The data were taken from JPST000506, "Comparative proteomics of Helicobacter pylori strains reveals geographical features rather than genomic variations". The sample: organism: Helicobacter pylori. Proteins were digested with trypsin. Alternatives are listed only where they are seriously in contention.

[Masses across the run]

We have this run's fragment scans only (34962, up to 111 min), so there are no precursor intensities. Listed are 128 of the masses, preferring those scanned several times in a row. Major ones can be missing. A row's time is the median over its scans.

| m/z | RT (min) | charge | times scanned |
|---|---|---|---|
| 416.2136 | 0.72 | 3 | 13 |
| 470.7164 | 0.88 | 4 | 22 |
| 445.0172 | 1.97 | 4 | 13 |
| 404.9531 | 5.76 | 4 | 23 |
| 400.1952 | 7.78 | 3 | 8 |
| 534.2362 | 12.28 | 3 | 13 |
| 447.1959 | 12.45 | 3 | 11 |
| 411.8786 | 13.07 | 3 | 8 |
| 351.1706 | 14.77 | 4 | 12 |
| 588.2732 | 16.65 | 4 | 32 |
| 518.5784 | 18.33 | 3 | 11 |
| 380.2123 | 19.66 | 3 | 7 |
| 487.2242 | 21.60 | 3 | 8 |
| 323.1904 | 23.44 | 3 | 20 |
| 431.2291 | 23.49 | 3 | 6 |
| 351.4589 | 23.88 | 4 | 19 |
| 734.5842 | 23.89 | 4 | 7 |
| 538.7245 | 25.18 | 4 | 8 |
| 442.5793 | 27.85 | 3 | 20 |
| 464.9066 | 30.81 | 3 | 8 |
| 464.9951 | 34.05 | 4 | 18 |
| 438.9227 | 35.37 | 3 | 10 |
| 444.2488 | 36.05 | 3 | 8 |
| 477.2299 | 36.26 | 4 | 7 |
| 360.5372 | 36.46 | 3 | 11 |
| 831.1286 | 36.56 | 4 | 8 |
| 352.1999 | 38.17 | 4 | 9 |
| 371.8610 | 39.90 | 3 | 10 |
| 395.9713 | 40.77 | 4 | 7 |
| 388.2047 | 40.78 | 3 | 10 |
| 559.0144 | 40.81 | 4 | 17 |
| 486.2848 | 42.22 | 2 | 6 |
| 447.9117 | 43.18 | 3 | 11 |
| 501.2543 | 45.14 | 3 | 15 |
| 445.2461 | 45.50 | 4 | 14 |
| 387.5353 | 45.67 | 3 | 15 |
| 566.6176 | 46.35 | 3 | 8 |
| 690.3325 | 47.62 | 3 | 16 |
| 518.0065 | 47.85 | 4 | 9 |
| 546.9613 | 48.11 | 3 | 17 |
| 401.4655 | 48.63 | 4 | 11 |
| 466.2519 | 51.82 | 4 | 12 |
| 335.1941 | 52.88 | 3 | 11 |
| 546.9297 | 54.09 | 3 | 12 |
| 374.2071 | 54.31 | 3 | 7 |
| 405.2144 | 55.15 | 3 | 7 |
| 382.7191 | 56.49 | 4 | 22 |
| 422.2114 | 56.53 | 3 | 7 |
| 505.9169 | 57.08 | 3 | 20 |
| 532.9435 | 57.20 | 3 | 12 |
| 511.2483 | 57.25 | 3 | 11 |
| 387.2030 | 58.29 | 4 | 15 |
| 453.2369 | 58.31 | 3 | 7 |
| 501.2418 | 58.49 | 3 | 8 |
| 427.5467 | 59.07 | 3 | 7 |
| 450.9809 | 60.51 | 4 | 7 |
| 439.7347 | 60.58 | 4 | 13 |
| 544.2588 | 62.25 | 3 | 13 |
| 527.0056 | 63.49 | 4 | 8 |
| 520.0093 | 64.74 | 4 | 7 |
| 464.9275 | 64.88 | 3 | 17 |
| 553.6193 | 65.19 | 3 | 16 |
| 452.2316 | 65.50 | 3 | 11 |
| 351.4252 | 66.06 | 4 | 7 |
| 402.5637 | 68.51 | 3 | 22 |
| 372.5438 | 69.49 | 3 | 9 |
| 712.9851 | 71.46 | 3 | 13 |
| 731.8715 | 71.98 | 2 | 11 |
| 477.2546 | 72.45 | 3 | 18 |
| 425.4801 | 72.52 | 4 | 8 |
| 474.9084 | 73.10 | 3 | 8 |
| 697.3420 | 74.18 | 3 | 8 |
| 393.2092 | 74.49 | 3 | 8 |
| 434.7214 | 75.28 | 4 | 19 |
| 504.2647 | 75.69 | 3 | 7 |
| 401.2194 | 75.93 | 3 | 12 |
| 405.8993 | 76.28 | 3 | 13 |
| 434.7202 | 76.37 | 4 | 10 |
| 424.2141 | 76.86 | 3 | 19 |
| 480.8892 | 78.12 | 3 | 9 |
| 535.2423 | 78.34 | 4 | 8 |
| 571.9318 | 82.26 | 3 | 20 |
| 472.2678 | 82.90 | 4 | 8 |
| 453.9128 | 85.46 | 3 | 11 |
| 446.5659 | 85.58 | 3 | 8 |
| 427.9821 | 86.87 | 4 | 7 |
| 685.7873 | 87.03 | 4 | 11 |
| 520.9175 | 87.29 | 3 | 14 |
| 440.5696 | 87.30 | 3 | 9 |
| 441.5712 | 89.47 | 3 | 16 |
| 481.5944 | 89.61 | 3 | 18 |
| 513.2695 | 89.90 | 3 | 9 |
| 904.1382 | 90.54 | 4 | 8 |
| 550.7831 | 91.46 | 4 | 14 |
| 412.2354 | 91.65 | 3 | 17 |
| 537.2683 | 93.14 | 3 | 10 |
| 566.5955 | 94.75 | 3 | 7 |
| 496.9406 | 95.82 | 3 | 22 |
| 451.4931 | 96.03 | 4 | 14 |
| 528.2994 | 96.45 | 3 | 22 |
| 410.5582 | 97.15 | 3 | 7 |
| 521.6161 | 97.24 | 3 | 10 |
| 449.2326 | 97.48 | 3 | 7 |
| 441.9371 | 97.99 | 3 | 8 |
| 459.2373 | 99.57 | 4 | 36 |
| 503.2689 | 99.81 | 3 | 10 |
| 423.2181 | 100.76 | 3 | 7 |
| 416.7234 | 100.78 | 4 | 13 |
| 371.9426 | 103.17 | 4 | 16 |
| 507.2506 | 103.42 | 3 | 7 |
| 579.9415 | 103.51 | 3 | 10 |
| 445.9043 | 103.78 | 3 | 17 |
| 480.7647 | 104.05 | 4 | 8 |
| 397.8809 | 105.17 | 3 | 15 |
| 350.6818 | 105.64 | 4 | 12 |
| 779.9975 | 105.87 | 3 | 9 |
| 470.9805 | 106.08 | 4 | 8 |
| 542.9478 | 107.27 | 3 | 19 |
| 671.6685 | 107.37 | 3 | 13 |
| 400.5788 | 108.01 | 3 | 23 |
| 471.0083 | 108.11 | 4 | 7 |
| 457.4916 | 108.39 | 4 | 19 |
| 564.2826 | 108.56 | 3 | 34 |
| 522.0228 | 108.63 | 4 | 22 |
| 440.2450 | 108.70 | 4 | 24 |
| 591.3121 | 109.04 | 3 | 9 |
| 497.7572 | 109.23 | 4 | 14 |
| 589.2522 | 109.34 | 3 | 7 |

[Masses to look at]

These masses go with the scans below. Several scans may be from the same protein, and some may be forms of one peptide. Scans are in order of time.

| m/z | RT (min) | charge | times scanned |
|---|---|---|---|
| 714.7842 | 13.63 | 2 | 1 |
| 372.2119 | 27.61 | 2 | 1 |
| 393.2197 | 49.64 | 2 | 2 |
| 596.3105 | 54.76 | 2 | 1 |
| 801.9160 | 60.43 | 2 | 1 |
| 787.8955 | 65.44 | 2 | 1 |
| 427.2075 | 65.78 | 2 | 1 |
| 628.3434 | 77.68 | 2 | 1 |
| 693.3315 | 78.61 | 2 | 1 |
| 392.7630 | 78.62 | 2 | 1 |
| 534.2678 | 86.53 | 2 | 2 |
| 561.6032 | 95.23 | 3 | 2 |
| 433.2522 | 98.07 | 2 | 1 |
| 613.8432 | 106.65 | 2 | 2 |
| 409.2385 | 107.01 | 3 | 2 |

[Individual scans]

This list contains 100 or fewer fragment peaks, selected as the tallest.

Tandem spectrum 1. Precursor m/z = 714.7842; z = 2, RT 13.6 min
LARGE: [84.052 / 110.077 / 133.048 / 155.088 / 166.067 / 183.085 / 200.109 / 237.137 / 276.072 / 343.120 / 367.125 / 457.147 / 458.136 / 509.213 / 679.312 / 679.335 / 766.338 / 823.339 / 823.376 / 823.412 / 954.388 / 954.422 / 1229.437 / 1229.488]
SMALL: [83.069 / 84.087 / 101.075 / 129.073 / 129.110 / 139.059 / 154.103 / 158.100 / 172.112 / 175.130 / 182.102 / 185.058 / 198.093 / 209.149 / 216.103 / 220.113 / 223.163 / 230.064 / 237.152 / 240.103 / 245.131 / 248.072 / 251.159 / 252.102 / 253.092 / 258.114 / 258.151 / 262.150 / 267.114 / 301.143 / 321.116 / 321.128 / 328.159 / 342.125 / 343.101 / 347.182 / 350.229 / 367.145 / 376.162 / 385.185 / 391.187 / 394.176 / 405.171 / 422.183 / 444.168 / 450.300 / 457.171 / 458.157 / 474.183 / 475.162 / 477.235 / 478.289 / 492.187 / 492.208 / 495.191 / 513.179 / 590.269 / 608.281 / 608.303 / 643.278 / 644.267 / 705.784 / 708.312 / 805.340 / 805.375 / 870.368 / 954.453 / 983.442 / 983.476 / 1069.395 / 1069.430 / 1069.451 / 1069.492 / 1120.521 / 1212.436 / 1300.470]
Leading candidate: QAC[+57.0215]DMGSAVSC[+57.0215]SR
Estimated probability: 99%
From: Putative beta-lactamase HcpE (hcpE, O25021)
Peak labels: y(2) = 262.150 | y(3) = 422.183 | y(4) = 509.213 | y(5) = 608.281 | y(6) = 679.312 | y(7) = 766.338 | y(8) = 823.376 | y(9) = 954.422 | y(10) = 1069.430 | y(11) = 1229.488 | y(12) = 1300.470 | b(2) = 200.109 | b(4) = 475.162 | y(2)-NH3 = 245.131 | y(3)-NH3 = 405.171 | y(4)-NH3 = 492.187 | y(5)-H2O = 590.269 | y(8)-H2O = 805.375 | y(11)-NH3 = 1212.436 | b(3)-H2O = 342.125 | b(3)-NH3 = 343.101 | b(4)-H2O = 457.147 | b(4)-NH3 = 458.136 | a(1) = 101.075 | a(2) = 172.112 | precursor-H2O++ = 705.784 | b(4)-H2O iso1 = 458.157

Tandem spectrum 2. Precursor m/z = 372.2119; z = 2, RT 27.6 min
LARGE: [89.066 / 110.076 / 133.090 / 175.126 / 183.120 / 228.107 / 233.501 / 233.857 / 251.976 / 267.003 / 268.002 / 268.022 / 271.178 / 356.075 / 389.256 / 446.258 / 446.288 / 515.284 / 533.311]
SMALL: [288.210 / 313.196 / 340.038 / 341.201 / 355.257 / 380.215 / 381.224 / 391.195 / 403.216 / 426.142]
Leading candidate: [-17.0265]-QVSGTLR
Estimated probability: 99%
From: ATP synthase subunit alpha (atpA, P55987)
Peak labels: y(1) = 175.126 | y(2) = 288.210 | y(3) = 389.256 | y(4) = 446.258 | y(5) = 533.311 | y(2)-NH3 = 271.178 | y(5)-H2O = 515.284 | a(2) = 183.120

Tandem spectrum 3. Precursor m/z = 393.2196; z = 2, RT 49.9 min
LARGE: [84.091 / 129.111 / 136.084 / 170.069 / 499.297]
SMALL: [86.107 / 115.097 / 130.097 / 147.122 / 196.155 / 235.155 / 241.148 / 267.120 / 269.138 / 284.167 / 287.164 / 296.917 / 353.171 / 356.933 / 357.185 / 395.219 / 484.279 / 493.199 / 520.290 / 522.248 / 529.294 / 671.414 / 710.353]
Leading candidate: not identified

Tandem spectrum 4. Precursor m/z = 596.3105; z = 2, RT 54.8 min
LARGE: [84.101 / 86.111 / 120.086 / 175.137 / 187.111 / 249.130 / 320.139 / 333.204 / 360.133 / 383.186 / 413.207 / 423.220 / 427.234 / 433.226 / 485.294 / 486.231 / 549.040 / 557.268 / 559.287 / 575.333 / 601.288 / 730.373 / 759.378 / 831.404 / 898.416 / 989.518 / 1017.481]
Leading candidate: FERPSLESAR
Estimated probability: 90%
From: Dual-specificity RNA methyltransferase RlmN (rlmN, Q9ZJI4)
Peak labels: y(5) = 575.333 | y(7) = 759.378 | b(3) = 433.226 | b(6) = 730.373 | b(9) = 1017.481 | a(2) = 249.130

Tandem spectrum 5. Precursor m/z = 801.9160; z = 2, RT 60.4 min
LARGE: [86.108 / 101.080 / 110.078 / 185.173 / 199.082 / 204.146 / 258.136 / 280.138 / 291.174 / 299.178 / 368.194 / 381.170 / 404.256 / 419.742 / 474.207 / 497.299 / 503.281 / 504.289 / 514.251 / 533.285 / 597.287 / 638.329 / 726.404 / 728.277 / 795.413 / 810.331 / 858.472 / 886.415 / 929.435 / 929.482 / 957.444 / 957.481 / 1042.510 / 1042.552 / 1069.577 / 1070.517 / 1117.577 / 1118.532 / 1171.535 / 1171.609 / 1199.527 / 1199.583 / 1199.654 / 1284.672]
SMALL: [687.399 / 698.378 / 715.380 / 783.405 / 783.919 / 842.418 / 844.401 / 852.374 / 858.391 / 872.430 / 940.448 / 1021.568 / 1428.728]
Leading candidate: IVDRNGAC[+57.0215]AIEISGK
Estimated probability: 99%
From: Chaperone protein DnaK (dnaK, P55994)
Peak labels: y(3) = 291.174 | y(4) = 404.256 | y(5) = 533.285 | y(12)++ = 638.329 | b(7) = 726.404 | b(8) = 886.415 | b(9) = 957.444 | b(10) = 1070.517 | b(11) = 1199.583 | b(9)-NH3 = 940.448 | a(10) = 1042.552 | int(C[+57.0215]AIE) = 474.207

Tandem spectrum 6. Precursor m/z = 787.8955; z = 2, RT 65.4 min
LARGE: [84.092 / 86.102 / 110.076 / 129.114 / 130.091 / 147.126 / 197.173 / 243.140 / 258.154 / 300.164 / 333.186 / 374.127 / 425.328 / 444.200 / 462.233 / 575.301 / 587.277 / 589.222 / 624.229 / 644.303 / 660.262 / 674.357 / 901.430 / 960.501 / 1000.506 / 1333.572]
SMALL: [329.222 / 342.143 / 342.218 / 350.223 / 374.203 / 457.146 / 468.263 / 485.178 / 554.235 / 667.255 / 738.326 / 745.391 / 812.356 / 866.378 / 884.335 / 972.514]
Leading candidate: KIDEETNAVLEGEK
Estimated probability: 99%
From: Dual-specificity RNA methyltransferase RlmN (rlmN, Q9ZJI4)
Peak labels: y(3) = 333.186 | y(4) = 462.233 | y(5) = 575.301 | y(6) = 674.357 | y(7) = 745.391 | y(9) = 960.501 | y(12) = 1333.572 | b(8) = 901.430 | b(9) = 1000.506 | y(1)-NH3 = 130.091 | y(2)-H2O = 258.154 | y(4)-H2O = 444.200 | b(4)-H2O = 468.263 | b(7)-H2O = 812.356 | a(3) = 329.222 | a(9) = 972.514

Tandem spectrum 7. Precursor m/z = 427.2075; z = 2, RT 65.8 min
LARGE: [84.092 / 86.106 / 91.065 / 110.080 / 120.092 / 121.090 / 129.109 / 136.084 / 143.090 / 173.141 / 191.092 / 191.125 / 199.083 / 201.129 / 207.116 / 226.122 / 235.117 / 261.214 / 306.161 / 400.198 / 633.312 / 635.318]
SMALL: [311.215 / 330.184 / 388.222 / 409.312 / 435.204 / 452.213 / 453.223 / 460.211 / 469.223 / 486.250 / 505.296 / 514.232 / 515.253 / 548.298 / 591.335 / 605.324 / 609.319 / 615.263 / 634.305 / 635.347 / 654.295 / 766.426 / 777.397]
Leading candidate: SMSLEMR
Estimated probability: 99%
From: Glutamyl-tRNA reductase (hemA, A0A377RKY5)
Peak labels: y(2) = 306.161 | y(3) = 435.204 | y(4) = 548.298 | y(5) = 635.318 | a(2) = 191.092

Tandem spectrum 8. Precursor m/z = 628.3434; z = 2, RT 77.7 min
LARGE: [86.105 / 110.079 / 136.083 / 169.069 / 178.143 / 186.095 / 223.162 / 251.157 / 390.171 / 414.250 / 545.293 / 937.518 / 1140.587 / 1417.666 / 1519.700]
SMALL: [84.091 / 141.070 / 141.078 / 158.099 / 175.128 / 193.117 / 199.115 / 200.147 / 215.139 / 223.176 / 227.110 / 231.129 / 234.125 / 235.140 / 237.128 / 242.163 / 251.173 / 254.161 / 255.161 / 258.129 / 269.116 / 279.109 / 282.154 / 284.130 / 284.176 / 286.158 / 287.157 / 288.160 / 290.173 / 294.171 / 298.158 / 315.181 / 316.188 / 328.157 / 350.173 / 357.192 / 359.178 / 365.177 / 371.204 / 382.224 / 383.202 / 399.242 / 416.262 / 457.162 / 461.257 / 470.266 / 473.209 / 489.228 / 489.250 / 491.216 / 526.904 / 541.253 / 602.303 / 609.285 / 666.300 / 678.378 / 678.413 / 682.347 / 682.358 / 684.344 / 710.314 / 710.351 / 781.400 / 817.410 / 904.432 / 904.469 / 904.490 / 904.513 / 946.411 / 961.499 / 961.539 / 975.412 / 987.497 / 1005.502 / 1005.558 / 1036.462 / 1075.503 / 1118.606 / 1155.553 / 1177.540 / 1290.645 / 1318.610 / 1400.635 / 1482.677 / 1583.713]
Leading candidate: HLTPEYVIQR
Estimated probability: 45%
Competing matches: HITPEYVIQR (45%)
These differ only by I and L, which have the same mass.
From: Lipoprotein (HG562_02740, A0AAE7TS54)
Peak labels, taking the likeliest candidate: y(3) = 416.262 | y(5) = 678.378 | y(7) = 904.490 | y(8) = 1005.558 | y(9) = 1118.606 | b(2) = 251.157 | y(2)-NH3 = 286.158 | y(3)-NH3 = 399.242 | y(8)-H2O = 987.497 | a(2) = 223.162

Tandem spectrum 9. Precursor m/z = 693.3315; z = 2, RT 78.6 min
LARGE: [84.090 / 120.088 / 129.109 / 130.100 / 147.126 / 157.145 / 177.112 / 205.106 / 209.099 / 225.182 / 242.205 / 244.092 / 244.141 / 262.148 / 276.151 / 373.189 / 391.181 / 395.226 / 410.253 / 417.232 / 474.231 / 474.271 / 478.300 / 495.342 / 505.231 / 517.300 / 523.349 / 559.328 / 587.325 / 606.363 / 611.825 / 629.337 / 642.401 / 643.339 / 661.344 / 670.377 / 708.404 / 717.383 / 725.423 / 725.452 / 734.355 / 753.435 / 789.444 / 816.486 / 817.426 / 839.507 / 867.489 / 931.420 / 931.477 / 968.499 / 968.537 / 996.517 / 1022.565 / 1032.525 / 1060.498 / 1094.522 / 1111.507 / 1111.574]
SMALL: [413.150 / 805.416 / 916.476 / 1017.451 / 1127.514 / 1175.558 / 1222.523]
Leading candidate: RIM[+15.9949]GLM[+15.9949]FNEDK
Estimated probability: 99%
From: Chaperone protein DnaK (dnaK, P55994)
Peak labels: y(2) = 262.148 | y(3) = 391.181 | y(4) = 505.231 | b(3) = 417.232 | b(4) = 474.231 | b(5) = 587.325 | b(6) = 734.355 | b(4)-CH4SO = 410.253 | b(6)-CH4SO = 670.377 | b(7)-CH4SO = 817.426 | b(8)-CH4SO = 931.477 | b(10)-CH4SO = 1175.558 | b(10)-NH3 = 1222.523 | a(1) = 129.109 | a(2) = 242.205 | a(5) = 559.328

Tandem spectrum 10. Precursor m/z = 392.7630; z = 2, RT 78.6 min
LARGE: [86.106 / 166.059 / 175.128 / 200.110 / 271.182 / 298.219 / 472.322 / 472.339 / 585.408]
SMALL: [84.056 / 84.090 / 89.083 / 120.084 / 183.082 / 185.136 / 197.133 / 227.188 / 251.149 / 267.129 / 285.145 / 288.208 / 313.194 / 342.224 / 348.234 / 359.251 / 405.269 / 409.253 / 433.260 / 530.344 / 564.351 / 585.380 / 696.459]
Leading candidate: AQILAIR
Estimated probability: 99%
From: hydroxymethylpyrimidine kinase (BCM300_00889, A0A238GVG5)
Peak labels: y(1) = 175.128 | y(2) = 288.208 | y(3) = 359.251 | y(4) = 472.322 | y(5) = 585.408 | b(2) = 200.110 | b(3) = 313.194 | y(2)-NH3 = 271.182 | y(3)-NH3 = 342.224 | y(6)-NH3 = 696.459 | b(2)-NH3 = 183.082 | b(4)-NH3 = 409.253 | int(LA) = 185.136 | int(ILA) = 298.219

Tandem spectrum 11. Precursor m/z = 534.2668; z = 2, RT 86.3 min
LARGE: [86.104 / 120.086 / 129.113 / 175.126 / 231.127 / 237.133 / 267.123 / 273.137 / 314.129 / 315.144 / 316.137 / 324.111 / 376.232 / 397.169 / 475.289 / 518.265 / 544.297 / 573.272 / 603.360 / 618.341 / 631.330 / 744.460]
Leading candidate: none found

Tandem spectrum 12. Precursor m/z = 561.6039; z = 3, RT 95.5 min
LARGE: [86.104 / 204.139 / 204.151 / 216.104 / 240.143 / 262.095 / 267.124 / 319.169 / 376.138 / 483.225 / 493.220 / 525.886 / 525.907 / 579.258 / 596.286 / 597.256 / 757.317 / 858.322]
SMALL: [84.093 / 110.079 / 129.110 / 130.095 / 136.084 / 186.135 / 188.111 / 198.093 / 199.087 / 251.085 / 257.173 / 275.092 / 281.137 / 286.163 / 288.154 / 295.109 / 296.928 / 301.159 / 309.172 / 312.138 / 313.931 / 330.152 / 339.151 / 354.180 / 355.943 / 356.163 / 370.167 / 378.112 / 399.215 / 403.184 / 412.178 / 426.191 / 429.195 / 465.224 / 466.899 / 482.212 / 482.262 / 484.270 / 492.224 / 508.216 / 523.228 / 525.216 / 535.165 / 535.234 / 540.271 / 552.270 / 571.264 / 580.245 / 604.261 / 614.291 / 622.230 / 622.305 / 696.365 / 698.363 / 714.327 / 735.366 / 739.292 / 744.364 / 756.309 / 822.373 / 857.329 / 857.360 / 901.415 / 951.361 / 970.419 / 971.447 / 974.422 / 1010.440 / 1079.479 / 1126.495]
Leading candidate: NTNVGAGVITC[+57.0215]NYDGK
Estimated probability: 99%
From: Bifunctional protein GlmU (glmU, O25393)
Peak labels: y(2) = 204.139 | y(3) = 319.169 | y(4) = 482.212 | y(5) = 596.286 | y(6) = 756.309 | y(7) = 857.360 | y(8) = 970.419 | y(9)++ = 535.234 | y(10) = 1126.495 | b(2) = 216.104 | b(3) = 330.152 | b(4) = 429.195 | b(7) = 614.291 | y(3)-H2O = 301.159 | y(5)-NH3 = 579.258 | y(6)-NH3 = 739.292 | b(2)-H2O = 198.093 | b(3)-H2O = 312.138 | b(4)-NH3 = 412.178 | b(7)-NH3 = 597.256 | b(8)-NH3 = 696.365 | a(2) = 188.111 | int(TC[+57.0215]N) = 376.138

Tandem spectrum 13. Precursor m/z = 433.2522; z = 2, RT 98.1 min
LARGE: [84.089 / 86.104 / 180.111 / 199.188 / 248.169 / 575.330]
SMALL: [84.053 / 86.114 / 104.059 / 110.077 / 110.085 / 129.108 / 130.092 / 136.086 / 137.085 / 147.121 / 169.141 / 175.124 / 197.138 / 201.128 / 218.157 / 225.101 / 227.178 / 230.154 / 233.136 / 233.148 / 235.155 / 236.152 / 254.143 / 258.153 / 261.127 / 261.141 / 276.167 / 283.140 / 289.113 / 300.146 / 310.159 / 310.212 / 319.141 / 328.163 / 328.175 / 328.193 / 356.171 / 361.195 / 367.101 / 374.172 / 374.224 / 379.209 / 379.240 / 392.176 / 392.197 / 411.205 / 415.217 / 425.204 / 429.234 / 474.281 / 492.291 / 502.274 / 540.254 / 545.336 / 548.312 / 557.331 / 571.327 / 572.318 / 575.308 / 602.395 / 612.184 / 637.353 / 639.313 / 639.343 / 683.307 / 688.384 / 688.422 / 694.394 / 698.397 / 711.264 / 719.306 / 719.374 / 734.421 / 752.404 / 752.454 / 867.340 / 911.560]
Leading candidate: LIM[+15.9949]LMTK
Estimated probability: 99%
From: Aspartate--tRNA(Asp/Asn) ligase (aspS, A0A7K1P144)
Peak labels: y(2) = 248.169 | y(3) = 379.209 | y(4) = 492.291 | y(5) = 639.313 | y(6) = 752.404 | b(2) = 227.178 | b(3) = 374.224 | b(6) = 719.374 | y(1)-NH3 = 130.092 | y(2)-H2O = 230.154 | y(3)-H2O = 361.195 | y(4)-H2O = 474.281 | y(5)-CH4SO = 575.330 | y(6)-CH4SO = 688.422 | y(6)-H2O = 734.421 | b(3)-CH4SO = 310.212 | a(2) = 199.188 | int(M[+15.9949]LM) = 392.176

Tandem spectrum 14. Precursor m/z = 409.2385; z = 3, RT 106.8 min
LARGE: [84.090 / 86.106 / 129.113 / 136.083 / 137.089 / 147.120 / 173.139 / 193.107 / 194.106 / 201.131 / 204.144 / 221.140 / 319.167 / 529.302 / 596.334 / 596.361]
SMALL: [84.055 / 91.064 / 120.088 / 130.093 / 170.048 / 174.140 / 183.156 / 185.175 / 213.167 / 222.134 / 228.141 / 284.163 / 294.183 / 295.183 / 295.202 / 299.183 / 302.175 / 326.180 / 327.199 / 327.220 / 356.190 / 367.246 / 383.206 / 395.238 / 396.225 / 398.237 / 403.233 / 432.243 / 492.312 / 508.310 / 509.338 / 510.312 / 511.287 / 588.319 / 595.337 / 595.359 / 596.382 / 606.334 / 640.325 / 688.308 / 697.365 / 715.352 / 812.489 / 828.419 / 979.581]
Leading candidate: VLNALGEPIDGK
Estimated probability: 99%
From: ATP synthase subunit alpha (atpA, P55987)
Peak labels: y(3) = 319.167 | y(4) = 432.243 | y(5) = 529.302 | y(7) = 715.352 | y(8) = 828.419 | b(2) = 213.167 | b(3) = 327.199 | b(4) = 398.237 | b(7) = 697.365 | y(5)-H2O = 511.287 | y(6)-H2O = 640.325 | precursor-H2O+++ = 403.233

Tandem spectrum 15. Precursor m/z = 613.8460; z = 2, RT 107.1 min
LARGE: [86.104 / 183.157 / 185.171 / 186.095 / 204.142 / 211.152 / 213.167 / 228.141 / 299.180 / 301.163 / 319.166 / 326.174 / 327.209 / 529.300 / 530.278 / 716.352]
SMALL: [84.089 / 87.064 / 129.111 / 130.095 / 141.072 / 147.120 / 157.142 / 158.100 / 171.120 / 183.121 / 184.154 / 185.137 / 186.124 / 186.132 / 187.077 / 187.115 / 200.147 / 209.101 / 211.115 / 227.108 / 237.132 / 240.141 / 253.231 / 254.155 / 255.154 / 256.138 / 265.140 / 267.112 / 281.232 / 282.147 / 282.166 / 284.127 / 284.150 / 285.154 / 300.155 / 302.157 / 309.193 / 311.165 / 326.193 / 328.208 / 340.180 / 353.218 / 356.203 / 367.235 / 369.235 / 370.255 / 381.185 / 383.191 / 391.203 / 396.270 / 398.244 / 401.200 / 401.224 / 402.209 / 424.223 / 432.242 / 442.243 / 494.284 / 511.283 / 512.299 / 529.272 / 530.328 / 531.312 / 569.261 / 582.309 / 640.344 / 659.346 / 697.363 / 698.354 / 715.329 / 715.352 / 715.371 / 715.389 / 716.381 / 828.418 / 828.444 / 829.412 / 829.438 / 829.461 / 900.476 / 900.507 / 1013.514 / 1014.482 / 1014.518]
Leading candidate: no reliable match

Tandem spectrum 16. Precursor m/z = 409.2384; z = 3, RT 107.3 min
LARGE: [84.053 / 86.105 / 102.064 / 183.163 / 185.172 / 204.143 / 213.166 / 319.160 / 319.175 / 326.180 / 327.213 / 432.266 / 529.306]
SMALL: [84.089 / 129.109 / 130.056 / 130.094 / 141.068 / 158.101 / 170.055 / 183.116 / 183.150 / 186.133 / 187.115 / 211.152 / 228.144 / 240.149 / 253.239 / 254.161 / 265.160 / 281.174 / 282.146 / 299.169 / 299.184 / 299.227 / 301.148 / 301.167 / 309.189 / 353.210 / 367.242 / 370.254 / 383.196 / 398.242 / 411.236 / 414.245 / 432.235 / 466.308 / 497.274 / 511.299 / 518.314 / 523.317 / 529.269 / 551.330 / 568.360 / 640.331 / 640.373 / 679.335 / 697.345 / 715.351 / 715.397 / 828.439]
The same precursor as scan 14 and at about the same time. Shared peaks include scan 14's b(2), b(4), y(3), y(4), y(5) and y(7).
Leading candidate: VLNALGEPIDGK
Estimated probability: 99%
From: ATP synthase subunit alpha (atpA, P55987)
Peak labels: y(2) = 204.143 | y(3) = 319.160 | y(4) = 432.235 | y(5) = 529.306 | y(5)++ = 265.160 | y(7) = 715.351 | y(8) = 828.439 | b(2) = 213.166 | b(3) = 327.213 | b(4) = 398.242 | b(6) = 568.360 | y(2)-NH3 = 187.115 | y(3)-H2O = 301.148 | y(4)-H2O = 414.245 | y(5)-H2O = 511.299 | y(6)-H2O = 640.331 | y(7)-H2O = 697.345 | b(3)-H2O = 309.189 | b(6)-NH3 = 551.330 | a(2) = 185.172 | a(4) = 370.254 | int(LNA) = 299.169 | int(PID) = 326.180 | int(PIDG) = 383.196

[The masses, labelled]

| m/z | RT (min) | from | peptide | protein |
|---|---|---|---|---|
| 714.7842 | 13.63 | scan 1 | QAC[+57.0215]DMGSAVSC[+57.0215]SR | hcpE |
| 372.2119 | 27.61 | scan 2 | [-17.0265]-QVSGTLR | atpA |
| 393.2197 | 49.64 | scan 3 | unknown | - |
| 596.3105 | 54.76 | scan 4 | FERPSLESAR | rlmN |
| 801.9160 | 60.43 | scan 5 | IVDRNGAC[+57.0215]AIEISGK | dnaK |
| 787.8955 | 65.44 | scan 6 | KIDEETNAVLEGEK | rlmN |
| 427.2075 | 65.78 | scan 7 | SMSLEMR | hemA |
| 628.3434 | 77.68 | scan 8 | HLTPEYVIQR (I or L uncertain) | Lipoprotein (A0AAE7TS54) |
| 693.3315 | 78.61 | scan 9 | RIM[+15.9949]GLM[+15.9949]FNEDK | dnaK |
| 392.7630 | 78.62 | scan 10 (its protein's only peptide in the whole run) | AQILAIR | hydroxymethylpyrimidine kinase (A0A238GVG5) (rests on one peptide) |
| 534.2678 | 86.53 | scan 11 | unknown | - |
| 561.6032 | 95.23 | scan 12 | NTNVGAGVITC[+57.0215]NYDGK | glmU |
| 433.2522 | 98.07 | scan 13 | LIM[+15.9949]LMTK | aspS |
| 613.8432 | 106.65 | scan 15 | unknown | - |
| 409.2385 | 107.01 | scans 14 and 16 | VLNALGEPIDGK | atpA |

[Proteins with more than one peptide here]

- Scans 2, 14 and 16: 2 peptides of ATP synthase subunit alpha (atpA, P55987). These scans cover residues 108-119 and 378-384 of its 503 residues.
- Scans 4 and 6: 2 peptides of Dual-specificity RNA methyltransferase RlmN (rlmN, Q9ZJI4). These scans cover residues 99-112 and 309-318 of its 357 residues.
- Scans 5 and 9: 2 peptides of Chaperone protein DnaK (dnaK, P55994). These scans cover residues 71-81 and 93-107 of its 620 residues.